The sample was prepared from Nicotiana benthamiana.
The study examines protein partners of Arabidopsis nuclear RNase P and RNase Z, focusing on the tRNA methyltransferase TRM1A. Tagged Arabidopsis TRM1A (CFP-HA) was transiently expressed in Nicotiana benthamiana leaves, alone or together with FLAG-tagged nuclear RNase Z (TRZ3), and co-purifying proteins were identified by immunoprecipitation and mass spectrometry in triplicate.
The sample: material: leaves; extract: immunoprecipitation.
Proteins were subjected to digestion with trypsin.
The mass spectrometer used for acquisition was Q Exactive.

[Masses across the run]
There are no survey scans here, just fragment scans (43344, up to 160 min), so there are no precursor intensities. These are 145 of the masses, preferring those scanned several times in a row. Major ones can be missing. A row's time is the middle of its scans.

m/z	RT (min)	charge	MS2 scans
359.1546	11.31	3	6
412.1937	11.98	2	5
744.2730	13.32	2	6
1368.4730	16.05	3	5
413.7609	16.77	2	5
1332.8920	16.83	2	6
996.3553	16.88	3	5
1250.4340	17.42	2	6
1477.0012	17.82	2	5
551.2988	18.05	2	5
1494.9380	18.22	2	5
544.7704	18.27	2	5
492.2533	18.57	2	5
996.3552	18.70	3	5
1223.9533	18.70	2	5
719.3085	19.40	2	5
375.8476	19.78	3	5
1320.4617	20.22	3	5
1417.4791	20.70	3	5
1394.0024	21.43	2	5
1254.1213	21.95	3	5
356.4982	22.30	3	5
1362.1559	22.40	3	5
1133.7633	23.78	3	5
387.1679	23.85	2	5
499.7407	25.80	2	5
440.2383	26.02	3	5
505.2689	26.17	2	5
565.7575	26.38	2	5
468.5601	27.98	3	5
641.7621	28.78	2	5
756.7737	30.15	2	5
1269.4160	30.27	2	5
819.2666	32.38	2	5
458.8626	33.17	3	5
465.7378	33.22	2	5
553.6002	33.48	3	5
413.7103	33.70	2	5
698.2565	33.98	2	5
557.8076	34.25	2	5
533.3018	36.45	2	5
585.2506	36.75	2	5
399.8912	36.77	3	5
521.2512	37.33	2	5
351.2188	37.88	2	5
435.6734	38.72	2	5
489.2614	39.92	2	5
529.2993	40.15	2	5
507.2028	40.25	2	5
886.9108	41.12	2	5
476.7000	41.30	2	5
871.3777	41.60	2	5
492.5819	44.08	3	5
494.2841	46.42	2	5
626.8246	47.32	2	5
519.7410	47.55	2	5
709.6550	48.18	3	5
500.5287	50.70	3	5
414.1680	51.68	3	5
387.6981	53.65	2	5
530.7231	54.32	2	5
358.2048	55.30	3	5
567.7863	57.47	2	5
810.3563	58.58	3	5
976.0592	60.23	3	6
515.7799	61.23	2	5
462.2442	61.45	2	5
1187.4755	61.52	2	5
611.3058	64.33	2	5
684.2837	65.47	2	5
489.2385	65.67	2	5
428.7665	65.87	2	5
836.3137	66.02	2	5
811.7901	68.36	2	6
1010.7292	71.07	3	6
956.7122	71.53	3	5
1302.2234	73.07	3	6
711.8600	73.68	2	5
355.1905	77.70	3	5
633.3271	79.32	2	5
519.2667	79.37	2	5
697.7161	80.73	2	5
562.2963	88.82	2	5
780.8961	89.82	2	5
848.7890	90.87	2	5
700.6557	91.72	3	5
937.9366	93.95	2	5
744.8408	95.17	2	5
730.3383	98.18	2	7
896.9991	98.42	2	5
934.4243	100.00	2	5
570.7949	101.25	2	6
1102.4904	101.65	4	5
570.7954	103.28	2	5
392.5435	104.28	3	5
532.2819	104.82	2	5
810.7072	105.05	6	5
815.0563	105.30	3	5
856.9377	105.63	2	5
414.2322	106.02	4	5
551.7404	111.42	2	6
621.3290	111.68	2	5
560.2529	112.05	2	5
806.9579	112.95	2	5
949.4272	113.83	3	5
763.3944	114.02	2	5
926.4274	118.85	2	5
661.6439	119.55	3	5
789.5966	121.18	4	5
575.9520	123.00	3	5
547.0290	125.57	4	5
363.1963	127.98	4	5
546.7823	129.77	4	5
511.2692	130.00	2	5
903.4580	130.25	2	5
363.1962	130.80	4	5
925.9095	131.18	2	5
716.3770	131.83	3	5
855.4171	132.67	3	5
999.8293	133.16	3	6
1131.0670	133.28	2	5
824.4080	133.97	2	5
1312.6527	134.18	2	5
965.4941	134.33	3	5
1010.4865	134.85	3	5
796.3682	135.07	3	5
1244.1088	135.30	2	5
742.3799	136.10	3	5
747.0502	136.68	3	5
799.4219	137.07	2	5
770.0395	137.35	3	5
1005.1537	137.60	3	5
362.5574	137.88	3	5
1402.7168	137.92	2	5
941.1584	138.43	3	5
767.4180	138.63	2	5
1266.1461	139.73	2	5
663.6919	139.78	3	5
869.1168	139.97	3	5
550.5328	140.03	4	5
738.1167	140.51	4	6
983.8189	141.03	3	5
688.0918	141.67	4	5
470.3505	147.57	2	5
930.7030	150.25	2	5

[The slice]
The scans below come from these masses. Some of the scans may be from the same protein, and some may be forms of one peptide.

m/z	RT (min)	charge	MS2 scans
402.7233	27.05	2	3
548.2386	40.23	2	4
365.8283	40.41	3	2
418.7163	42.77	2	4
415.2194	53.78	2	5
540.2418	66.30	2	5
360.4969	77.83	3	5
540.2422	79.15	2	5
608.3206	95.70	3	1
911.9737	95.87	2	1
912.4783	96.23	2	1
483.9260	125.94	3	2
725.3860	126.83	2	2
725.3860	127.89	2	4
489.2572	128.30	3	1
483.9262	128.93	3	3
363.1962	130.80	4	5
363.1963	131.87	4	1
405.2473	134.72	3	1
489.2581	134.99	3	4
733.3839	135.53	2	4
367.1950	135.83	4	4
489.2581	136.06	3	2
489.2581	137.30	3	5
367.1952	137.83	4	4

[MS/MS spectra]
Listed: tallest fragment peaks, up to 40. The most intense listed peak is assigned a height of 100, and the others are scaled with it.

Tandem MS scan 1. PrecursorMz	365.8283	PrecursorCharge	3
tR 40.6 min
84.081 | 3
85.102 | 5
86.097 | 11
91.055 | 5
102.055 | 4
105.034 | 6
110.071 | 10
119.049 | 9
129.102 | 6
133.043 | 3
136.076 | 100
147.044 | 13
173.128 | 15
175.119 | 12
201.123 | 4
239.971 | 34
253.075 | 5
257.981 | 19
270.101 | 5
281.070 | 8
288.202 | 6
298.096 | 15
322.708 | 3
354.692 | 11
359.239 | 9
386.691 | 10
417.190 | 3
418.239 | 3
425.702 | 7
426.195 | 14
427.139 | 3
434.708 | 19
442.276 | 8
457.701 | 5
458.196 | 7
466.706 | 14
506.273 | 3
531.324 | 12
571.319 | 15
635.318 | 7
Possible sequences: {"YC(cam)HEM(ox)ALR": "99%"}
What each peak is: immonium L/I at 86.10, immonium E at 102.06, immonium H at 110.07, immonium C(cam) at 133.04, immonium Y at 136.08, y1+ at 175.12, internal C(cam)H-CO at 270.10, y2+ at 288.20, internal C(cam)H at 298.10, y6-CH4SO++ at 354.69, y3+ at 359.24, y6++ at 386.69, internal C(cam)HE at 427.14, y7-CH4SO++ at 434.71, y4-CH4SO+ at 442.28, y7-H2O++ at 457.70, y7-NH3++ at 458.20, y7++ at 466.71, y4+ at 506.27, y5-CH4SO+ at 571.32, y5+ at 635.32

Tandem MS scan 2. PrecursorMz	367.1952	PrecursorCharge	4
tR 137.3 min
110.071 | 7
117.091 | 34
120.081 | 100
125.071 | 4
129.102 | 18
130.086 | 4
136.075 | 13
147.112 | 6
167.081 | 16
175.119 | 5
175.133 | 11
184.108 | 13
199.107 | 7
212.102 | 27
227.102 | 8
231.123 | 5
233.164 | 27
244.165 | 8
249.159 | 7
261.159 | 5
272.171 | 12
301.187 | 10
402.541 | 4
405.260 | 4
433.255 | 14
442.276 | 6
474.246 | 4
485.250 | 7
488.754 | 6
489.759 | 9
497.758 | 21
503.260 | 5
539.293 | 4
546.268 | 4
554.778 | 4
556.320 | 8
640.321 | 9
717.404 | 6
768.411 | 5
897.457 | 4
Possible sequences: {"FLPNPEKHW(ox)GPK": "75%"}
What each peak is: immonium H at 110.07, immonium F at 120.08, y1-H2O+ at 129.10, y1-NH3+ at 130.09, y1+ at 147.11, internal PN-CO at 184.11, internal PE-CO at 199.11, internal PN at 212.10, internal PE at 227.10, a2+ at 233.16, y2+ at 244.17, b2+ at 261.16, y3+ at 301.19, y10+++ at 402.54, y4-H2O+ at 485.25, y8-H2O++ at 488.75, y8++ at 497.76, y4+ at 503.26, y9-NH3++ at 546.27, y9++ at 554.78, y5+ at 640.32, y6+ at 768.41, y7+ at 897.46

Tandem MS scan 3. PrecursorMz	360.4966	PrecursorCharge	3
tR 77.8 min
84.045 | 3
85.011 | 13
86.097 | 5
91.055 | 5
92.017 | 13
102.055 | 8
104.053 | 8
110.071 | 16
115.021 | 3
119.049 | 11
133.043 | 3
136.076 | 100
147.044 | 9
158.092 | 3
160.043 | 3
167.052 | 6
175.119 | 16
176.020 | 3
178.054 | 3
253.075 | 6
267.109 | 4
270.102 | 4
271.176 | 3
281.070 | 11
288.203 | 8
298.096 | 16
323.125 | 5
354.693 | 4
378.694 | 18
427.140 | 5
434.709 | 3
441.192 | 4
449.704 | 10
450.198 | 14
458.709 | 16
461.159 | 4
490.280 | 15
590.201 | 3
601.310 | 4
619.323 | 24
Against scan 1, this peptide measures about 16.00 Da lighter. Shared peaks include scan 1's y1+ and y2+. Shifted by that mass, divided by the ion's charge: scan 1's y4+ to 490.28, y5+ to 619.32, y6++ to 378.69, y7++ to 458.71.
Possible sequences: {"YC(cam)HEMALR": "99%"}
What each peak is: immonium E-H2O at 84.05, immonium L/I at 86.10, immonium E at 102.06, immonium M at 104.05, immonium H at 110.07, immonium C(cam) at 133.04, immonium Y at 136.08, y1-NH3+ at 158.09, y1+ at 175.12, internal HE at 267.11, internal C(cam)H-CO at 270.10, y2-NH3+ at 271.18, y2+ at 288.20, internal C(cam)H at 298.10, y6++ at 378.69, internal C(cam)HE at 427.14, y7-H2O++ at 449.70, y7-NH3++ at 450.20, y7++ at 458.71, b3+ at 461.16, y4+ at 490.28, b4+ at 590.20, y5-H2O+ at 601.31, y5+ at 619.32

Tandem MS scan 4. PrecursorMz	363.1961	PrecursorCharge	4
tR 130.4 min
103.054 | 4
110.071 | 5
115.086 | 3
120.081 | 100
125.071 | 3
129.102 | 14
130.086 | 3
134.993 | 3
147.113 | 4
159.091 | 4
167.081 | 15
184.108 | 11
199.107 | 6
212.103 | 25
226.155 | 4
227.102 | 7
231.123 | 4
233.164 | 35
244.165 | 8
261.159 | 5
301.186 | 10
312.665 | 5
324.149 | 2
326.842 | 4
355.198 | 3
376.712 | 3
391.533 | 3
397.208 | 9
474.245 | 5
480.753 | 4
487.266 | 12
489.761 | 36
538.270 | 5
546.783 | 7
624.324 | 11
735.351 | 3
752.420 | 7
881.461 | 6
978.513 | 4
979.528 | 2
Possible sequences: {"FLPNPEKHWGPK": "99%"}
What each peak is: immonium H at 110.07, immonium F at 120.08, y1-H2O+ at 129.10, y1-NH3+ at 130.09, y1+ at 147.11, immonium W at 159.09, internal PN-CO at 184.11, internal PE-CO at 199.11, internal PN at 212.10, y2-H2O+ at 226.16, internal PE at 227.10, a2+ at 233.16, y2+ at 244.17, b2+ at 261.16, y3+ at 301.19, y5++ at 312.67, y8+++ at 326.84, internal PEK at 355.20, y6++ at 376.71, y10+++ at 397.21, y8-H2O++ at 480.75, y4+ at 487.27, y8++ at 489.76, y9-NH3++ at 538.27, y9++ at 546.78, y5+ at 624.32, internal PEKHWG at 735.35, y6+ at 752.42, y7+ at 881.46, y8+ at 978.51

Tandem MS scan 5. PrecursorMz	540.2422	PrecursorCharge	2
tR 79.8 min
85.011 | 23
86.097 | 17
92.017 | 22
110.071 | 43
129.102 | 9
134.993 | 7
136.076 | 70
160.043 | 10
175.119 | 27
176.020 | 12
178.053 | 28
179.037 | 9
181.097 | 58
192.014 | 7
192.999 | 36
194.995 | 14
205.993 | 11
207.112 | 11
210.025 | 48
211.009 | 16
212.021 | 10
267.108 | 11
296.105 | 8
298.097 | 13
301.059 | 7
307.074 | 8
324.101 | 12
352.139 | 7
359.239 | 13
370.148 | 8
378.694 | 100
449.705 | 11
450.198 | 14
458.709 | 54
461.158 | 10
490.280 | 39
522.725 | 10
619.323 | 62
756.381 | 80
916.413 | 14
The same neutral mass as scan 3, in a different charge state, but 2 min later. Shared peaks include scan 3's b3+, y1+, y4+, y5+, y6++ and y7++.
Possible sequences: {"YC(cam)HEMALR": "99%"}
What each peak is: immonium L/I at 86.10, immonium H at 110.07, immonium Y at 136.08, y1+ at 175.12, internal HE at 267.11, a2+ at 296.11, internal C(cam)H at 298.10, b2+ at 324.10, y3+ at 359.24, y6++ at 378.69, y7-H2O++ at 449.71, y7-NH3++ at 450.20, y7++ at 458.71, b3+ at 461.16, y4+ at 490.28, y5+ at 619.32, y6+ at 756.38, y7+ at 916.41

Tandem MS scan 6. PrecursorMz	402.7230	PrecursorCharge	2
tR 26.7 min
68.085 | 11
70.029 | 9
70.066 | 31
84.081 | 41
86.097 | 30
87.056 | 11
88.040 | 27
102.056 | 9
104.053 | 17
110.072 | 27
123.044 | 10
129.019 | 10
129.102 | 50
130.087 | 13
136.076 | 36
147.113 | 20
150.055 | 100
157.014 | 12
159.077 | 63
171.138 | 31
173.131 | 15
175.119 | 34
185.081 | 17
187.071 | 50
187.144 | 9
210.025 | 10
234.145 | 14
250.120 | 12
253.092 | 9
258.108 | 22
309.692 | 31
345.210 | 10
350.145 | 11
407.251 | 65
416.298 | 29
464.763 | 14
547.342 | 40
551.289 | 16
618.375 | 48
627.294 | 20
Possible sequences: {"DAAMLKR": "98%"}
Source protein: Small ribosomal subunit protein uS2c (rps2, Q3C1H0, Nicotiana sylvestris)
What each peak is: immonium K-NH3 at 84.08, immonium L/I at 86.10, a1+ at 88.04, immonium M at 104.05, a2+ at 159.08, y1+ at 175.12, b2+ at 187.07, b3+ at 258.11, y5++ at 309.69, y6++ at 345.21, y3+ at 416.30, y4+ at 547.34, y5+ at 618.38

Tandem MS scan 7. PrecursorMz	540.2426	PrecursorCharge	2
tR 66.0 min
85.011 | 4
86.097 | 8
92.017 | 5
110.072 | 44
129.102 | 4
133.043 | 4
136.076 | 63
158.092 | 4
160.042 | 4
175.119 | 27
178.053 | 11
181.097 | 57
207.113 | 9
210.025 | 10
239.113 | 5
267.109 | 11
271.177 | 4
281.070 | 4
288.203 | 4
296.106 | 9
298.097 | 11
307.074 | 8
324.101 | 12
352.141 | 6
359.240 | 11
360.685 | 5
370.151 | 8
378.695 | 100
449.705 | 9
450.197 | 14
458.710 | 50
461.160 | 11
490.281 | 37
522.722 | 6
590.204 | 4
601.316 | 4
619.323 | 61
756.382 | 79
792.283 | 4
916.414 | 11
Same precursor as scan 5, but 14 min earlier. Shared peaks include that scan's y1+, y3+, y4+, y5+, y6+, y6++, y7+ and y7++.
Possible sequences: {"YC(cam)HEMALR": "99%"}
What each peak is: immonium L/I at 86.10, immonium H at 110.07, immonium C(cam) at 133.04, immonium Y at 136.08, y1-NH3+ at 158.09, y1+ at 175.12, internal HE-CO at 239.11, internal HE at 267.11, y2-NH3+ at 271.18, y2+ at 288.20, a2+ at 296.11, internal C(cam)H at 298.10, b2+ at 324.10, y3+ at 359.24, y6++ at 378.70, y7-H2O++ at 449.71, y7-NH3++ at 450.20, y7++ at 458.71, b3+ at 461.16, y4+ at 490.28, b4+ at 590.20, y5-H2O+ at 601.32, y5+ at 619.32, y6+ at 756.38, b6+ at 792.28, y7+ at 916.41

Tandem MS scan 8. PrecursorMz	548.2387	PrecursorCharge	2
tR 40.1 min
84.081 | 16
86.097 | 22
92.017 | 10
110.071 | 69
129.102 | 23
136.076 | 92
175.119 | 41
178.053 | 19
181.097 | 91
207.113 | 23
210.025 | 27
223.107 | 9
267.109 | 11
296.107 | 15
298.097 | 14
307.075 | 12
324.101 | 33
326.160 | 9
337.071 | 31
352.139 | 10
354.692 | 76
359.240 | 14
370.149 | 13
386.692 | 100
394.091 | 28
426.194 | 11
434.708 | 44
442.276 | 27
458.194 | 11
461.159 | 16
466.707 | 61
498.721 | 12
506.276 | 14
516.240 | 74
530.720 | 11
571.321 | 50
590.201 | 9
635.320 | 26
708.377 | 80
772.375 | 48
The same neutral mass as scan 1, at another charge. Shared peaks include that scan's y1+, y3+, y4+, y5+, y6++ and y7++.
Possible sequences: {"YC(cam)HEM(ox)ALR": "99%"}
What each peak is: immonium L/I at 86.10, immonium H at 110.07, immonium Y at 136.08, y1+ at 175.12, internal HE at 267.11, a2+ at 296.11, internal C(cam)H at 298.10, b2+ at 324.10, y6-CH4SO++ at 354.69, y3+ at 359.24, y6++ at 386.69, y7-CH4SO++ at 434.71, y4-CH4SO+ at 442.28, y7-NH3++ at 458.19, b3+ at 461.16, y7++ at 466.71, y4+ at 506.28, prec-CH4SO++ at 516.24, y5-CH4SO+ at 571.32, b4+ at 590.20, y5+ at 635.32, y6-CH4SO+ at 708.38, y6+ at 772.38

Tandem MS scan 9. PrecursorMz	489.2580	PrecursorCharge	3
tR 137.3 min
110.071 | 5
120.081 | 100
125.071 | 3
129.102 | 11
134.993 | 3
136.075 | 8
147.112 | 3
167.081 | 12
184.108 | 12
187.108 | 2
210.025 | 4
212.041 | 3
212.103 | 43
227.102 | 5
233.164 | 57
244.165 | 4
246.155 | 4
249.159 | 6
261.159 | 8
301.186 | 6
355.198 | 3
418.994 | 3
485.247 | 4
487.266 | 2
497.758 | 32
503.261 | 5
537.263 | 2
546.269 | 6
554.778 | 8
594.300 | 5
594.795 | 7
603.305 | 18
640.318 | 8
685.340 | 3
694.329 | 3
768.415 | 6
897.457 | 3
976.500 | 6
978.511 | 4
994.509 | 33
Relative to scan 4, the neutral mass is about 16.00 Da heavier. Recurring here: that scan's b2+, y1+, y2+ and y3+. Shifted by that mass: scan 4's y4+ to 503.26, y5+ to 640.32, y6+ to 768.42, y7+ to 897.46, y8+ to 994.51.
Possible sequences: {"FLPNPEKHW(ox)GPK": "65%", "FLPNPEKH(ox)WGPK": "10%"}
What each peak is (first sequence): immonium H at 110.07, immonium F at 120.08, y1-H2O+ at 129.10, y1+ at 147.11, internal PN-CO at 184.11, internal PN at 212.10, internal PE at 227.10, a2+ at 233.16, y2+ at 244.17, b2+ at 261.16, y3+ at 301.19, internal PEK at 355.20, y4-H2O+ at 485.25, y8++ at 497.76, y4+ at 503.26, y9-NH3++ at 546.27, y9++ at 554.78, y10-H2O++ at 594.30, y10-NH3++ at 594.80, y10++ at 603.31, y5+ at 640.32, internal PEKHW(ox) at 694.33, y6+ at 768.42, y7+ at 897.46, y8-H2O+ at 976.50, y8+ at 994.51

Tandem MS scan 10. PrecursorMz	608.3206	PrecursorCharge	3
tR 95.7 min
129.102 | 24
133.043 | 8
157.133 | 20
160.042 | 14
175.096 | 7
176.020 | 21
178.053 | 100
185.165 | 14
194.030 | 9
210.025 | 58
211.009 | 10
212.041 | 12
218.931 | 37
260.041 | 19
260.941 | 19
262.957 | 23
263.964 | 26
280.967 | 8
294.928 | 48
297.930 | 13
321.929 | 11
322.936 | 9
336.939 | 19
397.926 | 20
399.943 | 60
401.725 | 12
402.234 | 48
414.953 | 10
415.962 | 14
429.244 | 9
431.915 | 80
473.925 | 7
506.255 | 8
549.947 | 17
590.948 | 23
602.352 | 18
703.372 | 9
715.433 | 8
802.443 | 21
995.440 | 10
Possible sequences: {"ALC(cam)ADHNVNLITVPSAK": "90%"}
Source protein: 40S ribosomal protein S12 (LOC104215307, A0A1U7VLZ9, Nicotiana sylvestris)
What each peak is: y1-H2O+ at 129.10, immonium C(cam) at 133.04, a2+ at 157.13, y4+ at 402.23, y6+ at 602.35, y7+ at 715.43, b9+ at 995.44

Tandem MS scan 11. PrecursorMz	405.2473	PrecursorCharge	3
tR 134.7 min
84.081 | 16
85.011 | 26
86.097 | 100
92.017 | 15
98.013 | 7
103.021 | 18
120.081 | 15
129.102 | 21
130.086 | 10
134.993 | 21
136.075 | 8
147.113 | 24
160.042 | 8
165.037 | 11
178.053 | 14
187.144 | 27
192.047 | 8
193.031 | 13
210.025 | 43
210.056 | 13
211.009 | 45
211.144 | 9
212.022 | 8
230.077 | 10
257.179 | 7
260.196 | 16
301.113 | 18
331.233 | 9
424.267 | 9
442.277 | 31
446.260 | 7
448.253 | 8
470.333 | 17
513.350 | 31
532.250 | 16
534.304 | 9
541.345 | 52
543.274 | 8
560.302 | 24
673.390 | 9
Possible sequences: {"VRVSVLNDALK": "99%"}
Source protein: Small ribosomal subunit protein uS8c (LOC104246267, A0A1U7YEG5, Nicotiana sylvestris)
What each peak is: immonium K-NH3 at 84.08, immonium L/I at 86.10, b2-NH3++ at 120.08, y1-H2O+ at 129.10, y1-NH3+ at 130.09, y1+ at 147.11, internal ND at 230.08, y2+ at 260.20, internal NDA at 301.11, y3+ at 331.23, b4-H2O+ at 424.27, b4+ at 442.28, y4+ at 446.26, a5+ at 513.35, b5+ at 541.35, y5-NH3+ at 543.27, y5+ at 560.30, y6+ at 673.39

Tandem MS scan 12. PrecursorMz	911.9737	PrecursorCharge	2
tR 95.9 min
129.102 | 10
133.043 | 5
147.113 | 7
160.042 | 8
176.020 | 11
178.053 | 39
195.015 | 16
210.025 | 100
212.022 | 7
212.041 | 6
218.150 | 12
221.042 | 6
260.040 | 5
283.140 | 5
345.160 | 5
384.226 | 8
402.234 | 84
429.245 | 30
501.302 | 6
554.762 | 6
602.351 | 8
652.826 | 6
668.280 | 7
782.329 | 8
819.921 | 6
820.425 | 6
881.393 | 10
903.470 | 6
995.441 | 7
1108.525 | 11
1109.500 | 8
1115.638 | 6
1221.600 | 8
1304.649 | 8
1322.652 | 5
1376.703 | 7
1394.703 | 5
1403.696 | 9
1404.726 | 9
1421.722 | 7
Same neutral mass as scan 10, in a different charge state and at about the same time. Recurring here: that scan's b9+, y4+ and y6+.
Possible sequences: {"ALC(cam)ADHNVNLITVPSAK": "99%"}
Source protein: 40S ribosomal protein S12 (LOC104215307, A0A1U7VLZ9, Nicotiana sylvestris)
What each peak is: y1-H2O+ at 129.10, immonium C(cam) at 133.04, y1+ at 147.11, y2+ at 218.15, b3+ at 345.16, y4-H2O+ at 384.23, y4+ at 402.23, y5+ at 501.30, b10++ at 554.76, y6+ at 602.35, b12-H2O++ at 652.83, b6+ at 668.28, b7+ at 782.33, y15++ at 819.92, y15++ M+1 at 820.43, b8+ at 881.39, prec-NH3++ at 903.47, b9+ at 995.44, b10+ at 1108.53, b11+ at 1221.60, b12-H2O+ at 1304.65, b12+ at 1322.65, b13-H2O+ at 1403.70, b13+ at 1421.72

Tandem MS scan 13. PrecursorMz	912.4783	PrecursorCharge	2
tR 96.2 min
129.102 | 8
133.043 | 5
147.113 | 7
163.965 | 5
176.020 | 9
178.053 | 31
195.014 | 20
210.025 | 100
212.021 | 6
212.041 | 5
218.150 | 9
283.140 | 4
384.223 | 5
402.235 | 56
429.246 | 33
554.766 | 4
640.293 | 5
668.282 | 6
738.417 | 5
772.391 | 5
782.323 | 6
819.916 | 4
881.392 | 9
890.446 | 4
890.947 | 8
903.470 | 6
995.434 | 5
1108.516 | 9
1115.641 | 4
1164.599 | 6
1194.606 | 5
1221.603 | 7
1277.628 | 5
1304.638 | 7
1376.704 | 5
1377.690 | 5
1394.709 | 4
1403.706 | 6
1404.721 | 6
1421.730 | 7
Possible sequences: {"ALC(cam)ADHNVNLITVPSAK at M+1": "99%"}
Source protein: 40S ribosomal protein S12 (LOC104215307, A0A1U7VLZ9, Nicotiana sylvestris)
What each peak is: y1-H2O+ at 129.10, immonium C(cam) at 133.04, y1+ at 147.11, y2+ at 218.15, y4-H2O+ at 384.22, y4+ at 402.24, b10++ at 554.77, b6+ at 668.28, b7+ at 782.32, y15++ at 819.92, b8+ at 881.39, prec-NH3++ at 903.47, b9+ at 995.43, b10+ at 1108.52, b11+ at 1221.60, b12-H2O+ at 1304.64, b13-H2O+ at 1403.71, b13-H2O+ M+1 at 1404.72, b13+ at 1421.73

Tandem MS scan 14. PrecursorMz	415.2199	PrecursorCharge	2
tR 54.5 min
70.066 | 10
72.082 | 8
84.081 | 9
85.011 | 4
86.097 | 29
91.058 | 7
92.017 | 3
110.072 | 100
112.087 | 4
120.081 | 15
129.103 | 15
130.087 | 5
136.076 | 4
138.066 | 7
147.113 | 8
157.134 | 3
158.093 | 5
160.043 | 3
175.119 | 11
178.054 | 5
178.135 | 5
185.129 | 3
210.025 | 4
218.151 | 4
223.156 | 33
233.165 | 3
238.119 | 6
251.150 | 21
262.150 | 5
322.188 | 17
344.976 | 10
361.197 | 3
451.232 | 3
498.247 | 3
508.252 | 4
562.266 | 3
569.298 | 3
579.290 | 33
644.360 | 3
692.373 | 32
Possible sequences: {"AIHEGFR": "98%"}
Source protein: WAT1-related protein At3g18200 isoform X1 (LOC107765414, A0A1S3XI69, Nicotiana tabacum)
What each peak is: immonium L/I at 86.10, immonium H at 110.07, immonium R-NH3 at 112.09, immonium F at 120.08, a2+ at 157.13, y1-NH3+ at 158.09, y1+ at 175.12, b2+ at 185.13, internal IH-CO at 223.16, internal IH at 251.15, b3+ at 322.19, y3-H2O+ at 361.20, b4+ at 451.23, b5+ at 508.25

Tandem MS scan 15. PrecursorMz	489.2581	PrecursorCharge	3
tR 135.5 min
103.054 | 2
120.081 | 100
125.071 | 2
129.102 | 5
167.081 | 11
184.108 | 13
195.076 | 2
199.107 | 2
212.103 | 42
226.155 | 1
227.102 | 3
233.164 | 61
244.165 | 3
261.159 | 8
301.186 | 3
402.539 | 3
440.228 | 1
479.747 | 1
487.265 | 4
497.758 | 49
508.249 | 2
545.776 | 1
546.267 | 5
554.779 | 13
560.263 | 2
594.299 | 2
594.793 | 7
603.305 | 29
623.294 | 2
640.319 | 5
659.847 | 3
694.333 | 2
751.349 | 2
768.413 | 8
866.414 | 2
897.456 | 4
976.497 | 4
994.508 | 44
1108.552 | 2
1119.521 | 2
Against scan 4, the neutral mass is about 16.00 Da heavier. The peaks in common include scan 4's b2+, y2+, y3+ and y4+. Moved by the same mass, divided by the ion's charge: that scan's y5+ to 640.32, y6+ to 768.41, y7+ to 897.46, y8+ to 994.51, y8++ to 497.76.
Possible sequences: {"FLPNPEKH(ox)WGPK": "85%", "FLPNPEKHW(ox)GPK": "5%"}
What each peak is (first sequence): immonium F at 120.08, y1-H2O+ at 129.10, internal PN-CO at 184.11, internal PE-CO at 199.11, internal PN at 212.10, y2-H2O+ at 226.16, internal PE at 227.10, a2+ at 233.16, y2+ at 244.17, b2+ at 261.16, y3+ at 301.19, y10+++ at 402.54, y7-H2O++ at 440.23, y4+ at 487.27, y8++ at 497.76, internal PEKH(ox) at 508.25, y9-H2O++ at 545.78, y9-NH3++ at 546.27, y9++ at 554.78, y10-H2O++ at 594.30, y10-NH3++ at 594.79, y10++ at 603.31, y5-NH3+ at 623.29, y5+ at 640.32, y11++ at 659.85, internal PEKH(ox)W at 694.33, internal PEKH(ox)WG at 751.35, y6+ at 768.41, y7+ at 897.46, y8-H2O+ at 976.50, y8+ at 994.51, y9+ at 1108.55

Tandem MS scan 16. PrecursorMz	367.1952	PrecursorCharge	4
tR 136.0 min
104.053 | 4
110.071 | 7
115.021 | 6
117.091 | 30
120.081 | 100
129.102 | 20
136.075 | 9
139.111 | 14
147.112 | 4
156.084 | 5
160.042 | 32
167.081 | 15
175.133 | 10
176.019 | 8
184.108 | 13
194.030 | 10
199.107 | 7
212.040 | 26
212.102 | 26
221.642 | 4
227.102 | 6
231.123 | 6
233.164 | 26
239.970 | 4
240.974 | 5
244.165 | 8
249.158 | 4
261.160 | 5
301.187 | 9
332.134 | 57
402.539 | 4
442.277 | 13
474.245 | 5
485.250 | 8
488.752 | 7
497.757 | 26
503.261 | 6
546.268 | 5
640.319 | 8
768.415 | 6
The same neutral mass as scan 15, at another charge. A modification may sit on another residue here, which would move the fragments between the two sites. Shared peaks include scan 15's b2+, y2+, y3+, y5+, y6+, y8++ and y10+++.
Possible sequences: {"FLPNPEKHW(ox)GPK": "75%"}
What each peak is: immonium H at 110.07, immonium F at 120.08, y1-H2O+ at 129.10, y1+ at 147.11, a2+ at 233.16, y2+ at 244.17, b2+ at 261.16, y3+ at 301.19, y10+++ at 402.54, y4-H2O+ at 485.25, y8-H2O++ at 488.75, y8++ at 497.76, y4+ at 503.26, y9-NH3++ at 546.27, y5+ at 640.32, y6+ at 768.42

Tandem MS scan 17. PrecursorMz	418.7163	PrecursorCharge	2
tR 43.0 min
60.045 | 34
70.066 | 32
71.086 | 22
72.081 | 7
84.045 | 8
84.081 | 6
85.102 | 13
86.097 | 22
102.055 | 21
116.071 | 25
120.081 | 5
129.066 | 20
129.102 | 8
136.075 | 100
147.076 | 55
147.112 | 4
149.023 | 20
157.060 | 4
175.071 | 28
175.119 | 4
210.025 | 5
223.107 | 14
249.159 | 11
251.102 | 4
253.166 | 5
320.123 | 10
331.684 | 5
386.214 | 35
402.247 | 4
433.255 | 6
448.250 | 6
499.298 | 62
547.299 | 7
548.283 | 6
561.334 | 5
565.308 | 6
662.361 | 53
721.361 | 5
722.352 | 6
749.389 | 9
Possible sequences: {"SSYIRNP": "99%"}
Source protein: Small ribosomal subunit protein uS2c (rps2, Q3C1H0, Nicotiana sylvestris)
What each peak is: a1+ at 60.05, immonium P at 70.07, immonium L/I at 86.10, y1+ at 116.07, immonium Y at 136.08, a2+ at 147.08, b2-H2O+ at 157.06, b2+ at 175.07, internal SY-CO at 223.11, internal SY at 251.10, b3-H2O+ at 320.12, y5++ at 331.68, y3+ at 386.21, internal YIR at 433.26, y4+ at 499.30, internal YIRN at 547.30, y5+ at 662.36, b6+ at 721.36, y6+ at 749.39

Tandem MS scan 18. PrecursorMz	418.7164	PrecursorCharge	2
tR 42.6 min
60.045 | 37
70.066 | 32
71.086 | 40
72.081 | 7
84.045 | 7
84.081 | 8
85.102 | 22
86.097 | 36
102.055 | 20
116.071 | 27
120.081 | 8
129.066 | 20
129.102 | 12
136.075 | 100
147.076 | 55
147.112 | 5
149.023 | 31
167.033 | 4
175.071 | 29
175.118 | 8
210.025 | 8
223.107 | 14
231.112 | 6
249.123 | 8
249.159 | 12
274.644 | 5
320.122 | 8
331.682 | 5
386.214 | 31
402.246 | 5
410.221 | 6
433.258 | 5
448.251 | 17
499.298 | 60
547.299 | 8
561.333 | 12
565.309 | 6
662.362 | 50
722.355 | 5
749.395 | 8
Same precursor as scan 17 and at about the same time. Shared peaks include scan 17's b2+, y1+, y3+, y4+, y5+, y5++ and y6+.
Possible sequences: {"SSYIRNP": "99%"}
Source protein: Small ribosomal subunit protein uS2c (rps2, Q3C1H0, Nicotiana sylvestris)
What each peak is: a1+ at 60.05, immonium P at 70.07, immonium L/I at 86.10, y1+ at 116.07, immonium Y at 136.08, a2+ at 147.08, b2+ at 175.07, b3-H2O+ at 320.12, y5++ at 331.68, y3+ at 386.21, internal YIR at 433.26, y4+ at 499.30, internal YIRN at 547.30, y5+ at 662.36, y6+ at 749.40

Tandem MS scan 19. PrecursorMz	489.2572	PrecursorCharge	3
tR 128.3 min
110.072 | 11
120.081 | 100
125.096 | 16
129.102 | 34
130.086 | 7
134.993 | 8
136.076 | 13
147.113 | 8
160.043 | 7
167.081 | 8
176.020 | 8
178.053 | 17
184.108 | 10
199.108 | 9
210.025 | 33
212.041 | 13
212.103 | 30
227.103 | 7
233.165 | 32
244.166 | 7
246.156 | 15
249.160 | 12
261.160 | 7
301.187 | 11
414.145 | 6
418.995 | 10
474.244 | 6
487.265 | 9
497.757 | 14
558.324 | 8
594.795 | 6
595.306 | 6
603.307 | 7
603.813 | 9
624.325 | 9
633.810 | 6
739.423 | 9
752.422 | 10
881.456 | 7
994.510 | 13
The same precursor as scan 15, but 7 min earlier. A modification may sit on another residue here, which would move the fragments between the two sites. The peaks in common include scan 15's b2+, y2+, y3+, y4+, y8+, y8++ and y10++.
Possible sequences: {"FLPNP(ox)EKHWGPK": "90%"}
What each peak is: immonium H at 110.07, immonium F at 120.08, y1-H2O+ at 129.10, y1-NH3+ at 130.09, y1+ at 147.11, internal PN-CO at 184.11, internal PN at 212.10, a2+ at 233.17, y2+ at 244.17, b2+ at 261.16, y3+ at 301.19, y4+ at 487.27, y8++ at 497.76, y10-NH3++ at 594.80, y10++ at 603.31, y10++ M+1 at 603.81, y5+ at 624.33, y6+ at 752.42, y7+ at 881.46, y8+ at 994.51

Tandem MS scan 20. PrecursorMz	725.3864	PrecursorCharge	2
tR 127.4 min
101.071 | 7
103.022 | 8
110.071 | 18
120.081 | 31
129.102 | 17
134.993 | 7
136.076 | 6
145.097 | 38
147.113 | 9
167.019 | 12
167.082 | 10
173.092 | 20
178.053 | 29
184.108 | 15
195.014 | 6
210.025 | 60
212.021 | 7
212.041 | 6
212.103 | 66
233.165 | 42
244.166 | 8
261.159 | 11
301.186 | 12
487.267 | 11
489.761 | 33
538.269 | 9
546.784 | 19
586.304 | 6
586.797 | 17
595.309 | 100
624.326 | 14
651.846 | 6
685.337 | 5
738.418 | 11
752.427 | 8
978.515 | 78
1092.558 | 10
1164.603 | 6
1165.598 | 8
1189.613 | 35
The same neutral mass as scan 4, in a different charge state, but 3 min earlier. Recurring here: that scan's y2+, y3+, y4+, y5+, y6+, y8+, y8++ and y9++.
Possible sequences: {"FLPNPEKHWGPK": "99%"}
What each peak is: immonium H at 110.07, immonium F at 120.08, y1-H2O+ at 129.10, y1+ at 147.11, internal PN-CO at 184.11, internal PN at 212.10, a2+ at 233.17, y2+ at 244.17, b2+ at 261.16, y3+ at 301.19, y4+ at 487.27, y8++ at 489.76, y9-NH3++ at 538.27, y9++ at 546.78, y10-H2O++ at 586.30, y10-NH3++ at 586.80, y10++ at 595.31, y5+ at 624.33, y11++ at 651.85, y6+ at 752.43, y8+ at 978.52, y9+ at 1092.56, y10+ at 1189.61

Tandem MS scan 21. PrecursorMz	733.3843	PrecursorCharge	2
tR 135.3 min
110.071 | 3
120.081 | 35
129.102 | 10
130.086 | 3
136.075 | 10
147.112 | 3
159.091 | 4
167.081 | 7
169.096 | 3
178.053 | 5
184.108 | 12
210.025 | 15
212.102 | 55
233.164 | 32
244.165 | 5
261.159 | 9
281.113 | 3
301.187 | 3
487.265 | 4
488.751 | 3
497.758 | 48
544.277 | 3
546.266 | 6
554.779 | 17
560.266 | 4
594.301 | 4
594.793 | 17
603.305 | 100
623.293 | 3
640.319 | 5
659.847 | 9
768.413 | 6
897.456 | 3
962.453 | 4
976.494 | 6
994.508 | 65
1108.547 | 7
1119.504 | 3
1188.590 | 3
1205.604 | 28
Same neutral mass as scan 15, at another charge and at about the same time. Shared peaks include scan 15's y6+, y7+, y8+, y8++, y9+, y9++, y10++ and y11++.
Possible sequences: {"FLPNPEKH(ox)WGPK": "70%"}
What each peak is: immonium H at 110.07, immonium F at 120.08, y1-H2O+ at 129.10, y1-NH3+ at 130.09, y1+ at 147.11, immonium W at 159.09, internal PN-CO at 184.11, internal PN at 212.10, a2+ at 233.16, y2+ at 244.17, b2+ at 261.16, y3+ at 301.19, y4+ at 487.27, y8-H2O++ at 488.75, y8++ at 497.76, y9-NH3++ at 546.27, y9++ at 554.78, y10-H2O++ at 594.30, y10-NH3++ at 594.79, y10++ at 603.31, y5-NH3+ at 623.29, y5+ at 640.32, y11++ at 659.85, y6+ at 768.41, y7+ at 897.46, y8-H2O+ at 976.49, y8+ at 994.51, y9+ at 1108.55, y10+ at 1205.60

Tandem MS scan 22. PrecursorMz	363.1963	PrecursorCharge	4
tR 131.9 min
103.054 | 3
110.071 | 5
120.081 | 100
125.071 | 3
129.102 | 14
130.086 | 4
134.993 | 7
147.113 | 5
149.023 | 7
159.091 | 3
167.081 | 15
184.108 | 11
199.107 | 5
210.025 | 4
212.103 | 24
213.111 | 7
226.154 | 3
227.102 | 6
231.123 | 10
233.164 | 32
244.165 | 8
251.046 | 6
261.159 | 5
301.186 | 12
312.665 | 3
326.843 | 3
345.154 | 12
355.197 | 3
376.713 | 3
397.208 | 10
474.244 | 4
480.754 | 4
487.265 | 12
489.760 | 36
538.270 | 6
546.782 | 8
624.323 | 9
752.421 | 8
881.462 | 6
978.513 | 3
Same precursor as scan 4. Shared peaks include scan 4's y6+, y6++, y7+, y8+, y8++, y8+++, y9++ and y10+++.
Possible sequences: {"FLPNPEKHWGPK": "99%"}
What each peak is: immonium H at 110.07, immonium F at 120.08, y1-H2O+ at 129.10, y1-NH3+ at 130.09, y1+ at 147.11, immonium W at 159.09, internal PN-CO at 184.11, internal PE-CO at 199.11, internal PN at 212.10, y2-H2O+ at 226.15, internal PE at 227.10, a2+ at 233.16, y2+ at 244.17, b2+ at 261.16, y3+ at 301.19, y5++ at 312.67, y8+++ at 326.84, internal PEK at 355.20, y6++ at 376.71, y10+++ at 397.21, y8-H2O++ at 480.75, y4+ at 487.27, y8++ at 489.76, y9-NH3++ at 538.27, y9++ at 546.78, y5+ at 624.32, y6+ at 752.42, y7+ at 881.46, y8+ at 978.51

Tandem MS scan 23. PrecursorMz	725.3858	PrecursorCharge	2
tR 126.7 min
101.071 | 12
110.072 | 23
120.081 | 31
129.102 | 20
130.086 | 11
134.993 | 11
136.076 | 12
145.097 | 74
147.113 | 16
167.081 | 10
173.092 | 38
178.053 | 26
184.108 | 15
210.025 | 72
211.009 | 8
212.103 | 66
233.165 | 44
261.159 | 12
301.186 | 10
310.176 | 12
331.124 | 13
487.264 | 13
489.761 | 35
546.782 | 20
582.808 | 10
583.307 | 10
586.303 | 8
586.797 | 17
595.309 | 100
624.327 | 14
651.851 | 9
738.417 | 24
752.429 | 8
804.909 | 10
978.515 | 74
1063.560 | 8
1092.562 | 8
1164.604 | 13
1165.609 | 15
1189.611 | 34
The same neutral mass as scan 22, at another charge, but 5 min earlier. Recurring here: that scan's b2+, y1+, y3+, y4+, y5+, y8+, y8++ and y9++.
Possible sequences: {"FLPNPEKHWGPK": "99%"}
What each peak is: immonium H at 110.07, immonium F at 120.08, y1-H2O+ at 129.10, y1-NH3+ at 130.09, y1+ at 147.11, internal PN-CO at 184.11, internal PN at 212.10, a2+ at 233.17, b2+ at 261.16, y3+ at 301.19, y4+ at 487.26, y8++ at 489.76, y9++ at 546.78, y10-H2O++ at 586.30, y10-NH3++ at 586.80, y10++ at 595.31, y5+ at 624.33, y11++ at 651.85, y8+ at 978.52, y9+ at 1092.56, y10+ at 1189.61

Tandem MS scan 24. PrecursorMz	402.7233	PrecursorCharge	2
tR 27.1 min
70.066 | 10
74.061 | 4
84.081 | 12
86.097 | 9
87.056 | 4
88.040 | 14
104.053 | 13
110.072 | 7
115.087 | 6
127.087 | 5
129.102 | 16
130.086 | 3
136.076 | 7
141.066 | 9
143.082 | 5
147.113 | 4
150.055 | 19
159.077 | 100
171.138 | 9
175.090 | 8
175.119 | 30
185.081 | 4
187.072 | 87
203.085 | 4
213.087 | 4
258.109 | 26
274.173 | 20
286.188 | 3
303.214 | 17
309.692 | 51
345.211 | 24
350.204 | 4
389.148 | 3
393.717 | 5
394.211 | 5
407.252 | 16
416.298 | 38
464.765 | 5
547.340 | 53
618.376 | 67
The same precursor as scan 6 and at about the same time. Shared peaks include scan 6's b2+, b3+, y1+, y3+, y4+, y5+, y5++ and y6++.
Possible sequences: {"DAAMLKR": "99%"}
Source protein: Small ribosomal subunit protein uS2c (rps2, Q3C1H0, Nicotiana sylvestris)
What each peak is: immonium K-NH3 at 84.08, immonium L/I at 86.10, a1+ at 88.04, immonium M at 104.05, internal AA-CO at 115.09, internal AA at 143.08, a2+ at 159.08, internal AM-CO at 175.09, y1+ at 175.12, b2+ at 187.07, internal AM at 203.09, b3+ at 258.11, y4++ at 274.17, y2-NH3+ at 286.19, y2+ at 303.21, y5++ at 309.69, y6++ at 345.21, b4+ at 389.15, prec-H2O++ at 393.72, prec-NH3++ at 394.21, y3+ at 416.30, y4+ at 547.34, y5+ at 618.38

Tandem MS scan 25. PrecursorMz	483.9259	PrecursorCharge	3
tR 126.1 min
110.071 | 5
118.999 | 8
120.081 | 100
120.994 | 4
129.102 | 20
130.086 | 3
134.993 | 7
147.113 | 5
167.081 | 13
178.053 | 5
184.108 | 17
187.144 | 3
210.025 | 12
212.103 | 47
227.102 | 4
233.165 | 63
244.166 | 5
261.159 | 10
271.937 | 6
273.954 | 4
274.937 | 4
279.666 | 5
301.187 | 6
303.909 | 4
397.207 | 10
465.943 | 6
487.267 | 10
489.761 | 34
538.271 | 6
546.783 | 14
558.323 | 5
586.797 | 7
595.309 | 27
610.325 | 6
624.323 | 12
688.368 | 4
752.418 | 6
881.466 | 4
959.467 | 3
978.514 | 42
The same neutral mass as scan 22, at another charge, but 6 min earlier. Shared peaks include scan 22's y4+, y5+, y6+, y7+, y8+, y8++, y9++ and y10+++.
Possible sequences: {"FLPNPEKHWGPK": "99%"}
What each peak is: immonium H at 110.07, immonium F at 120.08, y1-H2O+ at 129.10, y1-NH3+ at 130.09, y1+ at 147.11, internal PN-CO at 184.11, internal PN at 212.10, internal PE at 227.10, a2+ at 233.17, y2+ at 244.17, b2+ at 261.16, y3+ at 301.19, y10+++ at 397.21, y4+ at 487.27, y8++ at 489.76, y9-NH3++ at 538.27, y9++ at 546.78, y10-NH3++ at 586.80, y10++ at 595.31, y5+ at 624.32, y6+ at 752.42, y7+ at 881.47, y8+ at 978.51

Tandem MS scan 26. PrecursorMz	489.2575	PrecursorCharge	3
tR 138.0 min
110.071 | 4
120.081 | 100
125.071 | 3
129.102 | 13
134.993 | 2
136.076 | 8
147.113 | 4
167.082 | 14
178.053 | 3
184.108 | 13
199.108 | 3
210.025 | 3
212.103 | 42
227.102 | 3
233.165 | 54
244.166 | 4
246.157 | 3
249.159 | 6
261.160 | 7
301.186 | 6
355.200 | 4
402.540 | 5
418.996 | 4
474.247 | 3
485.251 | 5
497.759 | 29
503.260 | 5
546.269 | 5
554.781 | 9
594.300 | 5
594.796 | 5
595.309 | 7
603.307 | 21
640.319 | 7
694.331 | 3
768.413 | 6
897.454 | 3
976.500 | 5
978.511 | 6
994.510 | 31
Same precursor as scan 19, but 10 min later. A modification may sit on another residue here, which would move the fragments between the two sites. The peaks in common include scan 19's b2+, y1+, y2+, y3+, y8+, y8++ and y10++.
Possible sequences: {"FLPNPEKHW(ox)GPK": "75%"}
What each peak is: immonium H at 110.07, immonium F at 120.08, y1-H2O+ at 129.10, y1+ at 147.11, internal PN-CO at 184.11, internal PE-CO at 199.11, internal PN at 212.10, internal PE at 227.10, a2+ at 233.17, y2+ at 244.17, b2+ at 261.16, y3+ at 301.19, internal PEK at 355.20, y10+++ at 402.54, y4-H2O+ at 485.25, y8++ at 497.76, y4+ at 503.26, y9-NH3++ at 546.27, y9++ at 554.78, y10-H2O++ at 594.30, y10-NH3++ at 594.80, y10++ at 603.31, y5+ at 640.32, internal PEKHW(ox) at 694.33, y6+ at 768.41, y7+ at 897.45, y8-H2O+ at 976.50, y8+ at 994.51

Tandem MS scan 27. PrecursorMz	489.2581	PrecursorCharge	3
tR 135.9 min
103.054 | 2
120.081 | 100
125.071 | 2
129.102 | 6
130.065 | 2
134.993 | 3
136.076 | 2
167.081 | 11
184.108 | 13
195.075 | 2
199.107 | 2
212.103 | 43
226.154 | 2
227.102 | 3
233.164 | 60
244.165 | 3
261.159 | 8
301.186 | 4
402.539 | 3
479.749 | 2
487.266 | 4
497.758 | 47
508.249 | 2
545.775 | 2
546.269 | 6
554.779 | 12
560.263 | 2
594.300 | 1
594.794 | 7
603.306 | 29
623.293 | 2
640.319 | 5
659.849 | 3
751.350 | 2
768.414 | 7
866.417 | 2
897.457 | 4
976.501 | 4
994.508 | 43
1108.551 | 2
Same precursor as scan 15 and at about the same time. The peaks in common include that scan's y7+, y8+, y8++, y9+, y9++, y10++, y10+++ and y11++.
Possible sequences: {"FLPNPEKH(ox)WGPK": "85%", "FLPNPEKHW(ox)GPK": "5%"}
What each peak is (first sequence): immonium F at 120.08, y1-H2O+ at 129.10, internal PN-CO at 184.11, internal PE-CO at 199.11, internal PN at 212.10, y2-H2O+ at 226.15, internal PE at 227.10, a2+ at 233.16, y2+ at 244.17, b2+ at 261.16, y3+ at 301.19, y10+++ at 402.54, y4+ at 487.27, y8++ at 497.76, internal PEKH(ox) at 508.25, y9-H2O++ at 545.78, y9-NH3++ at 546.27, y9++ at 554.78, y10-H2O++ at 594.30, y10-NH3++ at 594.79, y10++ at 603.31, y5-NH3+ at 623.29, y5+ at 640.32, y11++ at 659.85, internal PEKH(ox)WG at 751.35, y6+ at 768.41, y7+ at 897.46, y8-H2O+ at 976.50, y8+ at 994.51, y9+ at 1108.55

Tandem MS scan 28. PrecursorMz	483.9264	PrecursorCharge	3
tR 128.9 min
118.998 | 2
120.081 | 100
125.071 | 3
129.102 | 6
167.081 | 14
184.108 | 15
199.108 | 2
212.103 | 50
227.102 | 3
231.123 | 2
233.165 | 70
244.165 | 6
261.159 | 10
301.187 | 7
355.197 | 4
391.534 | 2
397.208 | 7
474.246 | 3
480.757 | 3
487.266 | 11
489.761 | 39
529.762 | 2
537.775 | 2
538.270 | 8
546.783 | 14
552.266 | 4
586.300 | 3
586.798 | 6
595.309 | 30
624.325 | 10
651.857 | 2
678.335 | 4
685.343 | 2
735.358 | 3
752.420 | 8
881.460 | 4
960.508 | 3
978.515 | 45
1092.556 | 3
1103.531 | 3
Same neutral mass as scan 23, at another charge, but 2 min later. Recurring here: scan 23's y4+, y5+, y8+, y8++, y9+, y9++, y10++ and y11++.
Possible sequences: {"FLPNPEKHWGPK": "99%"}
What each peak is: immonium F at 120.08, y1-H2O+ at 129.10, internal PN-CO at 184.11, internal PE-CO at 199.11, internal PN at 212.10, internal PE at 227.10, a2+ at 233.17, y2+ at 244.17, b2+ at 261.16, y3+ at 301.19, internal PEK at 355.20, y10+++ at 397.21, y8-H2O++ at 480.76, y4+ at 487.27, y8++ at 489.76, y9-H2O++ at 537.78, y9-NH3++ at 538.27, y9++ at 546.78, y10-H2O++ at 586.30, y10-NH3++ at 586.80, y10++ at 595.31, y5+ at 624.33, y11++ at 651.86, internal PEKHW at 678.34, internal PEKHWG at 735.36, y6+ at 752.42, y7+ at 881.46, y8-H2O+ at 960.51, y8+ at 978.52, y9+ at 1092.56

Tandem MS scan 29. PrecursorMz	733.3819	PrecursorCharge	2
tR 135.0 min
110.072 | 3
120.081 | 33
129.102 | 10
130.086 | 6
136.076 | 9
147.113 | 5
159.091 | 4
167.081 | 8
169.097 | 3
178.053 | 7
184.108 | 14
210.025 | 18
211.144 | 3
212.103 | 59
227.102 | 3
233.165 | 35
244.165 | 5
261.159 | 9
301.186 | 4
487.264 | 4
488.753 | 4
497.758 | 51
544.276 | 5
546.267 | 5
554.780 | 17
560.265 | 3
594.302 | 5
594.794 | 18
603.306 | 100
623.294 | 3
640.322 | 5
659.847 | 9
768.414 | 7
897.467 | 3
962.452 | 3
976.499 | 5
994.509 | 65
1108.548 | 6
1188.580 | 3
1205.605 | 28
The same neutral mass as scan 19, in a different charge state, but 7 min later. A modification may sit on another residue here, which would move the fragments between the two sites. Recurring here: scan 19's b2+, y1+, y2+, y3+, y4+, y8+, y8++ and y10++.
Possible sequences: {"FLPNPEKH(ox)WGPK": "70%", "FLPNPEKHW(ox)GPK": "5%"}
What each peak is (first sequence): immonium H at 110.07, immonium F at 120.08, y1-H2O+ at 129.10, y1-NH3+ at 130.09, y1+ at 147.11, immonium W at 159.09, internal PN-CO at 184.11, internal LP at 211.14, internal PN at 212.10, internal PE at 227.10, a2+ at 233.17, y2+ at 244.17, b2+ at 261.16, y3+ at 301.19, y4+ at 487.26, y8-H2O++ at 488.75, y8++ at 497.76, y9-NH3++ at 546.27, y9++ at 554.78, y10-H2O++ at 594.30, y10-NH3++ at 594.79, y10++ at 603.31, y5-NH3+ at 623.29, y5+ at 640.32, y11++ at 659.85, y6+ at 768.41, y8-H2O+ at 976.50, y8+ at 994.51, y9+ at 1108.55, y10-NH3+ at 1188.58, y10+ at 1205.61

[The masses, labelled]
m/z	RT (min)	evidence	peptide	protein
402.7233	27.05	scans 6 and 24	DAAMLKR	rps2
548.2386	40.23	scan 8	YC(cam)HEM(ox)ALR	-
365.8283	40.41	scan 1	YC(cam)HEM(ox)ALR	-
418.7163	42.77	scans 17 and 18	SSYIRNP	rps2
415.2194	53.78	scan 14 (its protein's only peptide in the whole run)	AIHEGFR	WAT1-related protein At3g18200 isoform X1 (A0A1S3XI69) (rests on one peptide)
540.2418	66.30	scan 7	YC(cam)HEMALR	-
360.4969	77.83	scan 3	YC(cam)HEMALR	-
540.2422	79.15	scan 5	YC(cam)HEMALR	-
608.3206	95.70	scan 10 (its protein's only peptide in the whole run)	ALC(cam)ADHNVNLITVPSAK	40S ribosomal protein S12 (A0A1U7VLZ9) (rests on one peptide)
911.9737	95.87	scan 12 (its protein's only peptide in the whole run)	ALC(cam)ADHNVNLITVPSAK	40S ribosomal protein S12 (A0A1U7VLZ9) (rests on one peptide)
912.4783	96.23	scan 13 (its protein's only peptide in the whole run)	ALC(cam)ADHNVNLITVPSAK at M+1	40S ribosomal protein S12 (A0A1U7VLZ9) (rests on one peptide)
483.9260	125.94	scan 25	FLPNPEKHWGPK	-
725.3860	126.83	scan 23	FLPNPEKHWGPK	-
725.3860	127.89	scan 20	FLPNPEKHWGPK	-
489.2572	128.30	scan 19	FLPNP(ox)EKHWGPK	-
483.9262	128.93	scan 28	FLPNPEKHWGPK	-
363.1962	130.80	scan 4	FLPNPEKHWGPK	-
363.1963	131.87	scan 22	FLPNPEKHWGPK	-
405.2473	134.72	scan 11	VRVSVLNDALK	Small ribosomal subunit protein uS8c (A0A1U7YEG5)
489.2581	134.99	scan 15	FLPNPEKH(ox)WGPK (site uncertain)	-
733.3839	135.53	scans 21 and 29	FLPNPEKH(ox)WGPK (uncertain)	-
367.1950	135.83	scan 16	FLPNPEKHW(ox)GPK (uncertain)	-
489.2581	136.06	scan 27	FLPNPEKH(ox)WGPK (site uncertain)	-
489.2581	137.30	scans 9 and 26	FLPNPEKHW(ox)GPK (uncertain)	-
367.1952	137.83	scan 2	FLPNPEKHW(ox)GPK (uncertain)	-

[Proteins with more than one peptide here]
- Scans 6, 17, 18 and 24: 2 peptides of Small ribosomal subunit protein uS2c (rps2, Q3C1H0, Nicotiana sylvestris). These scans cover residues 137-143 and 230-236 of its 236 residues.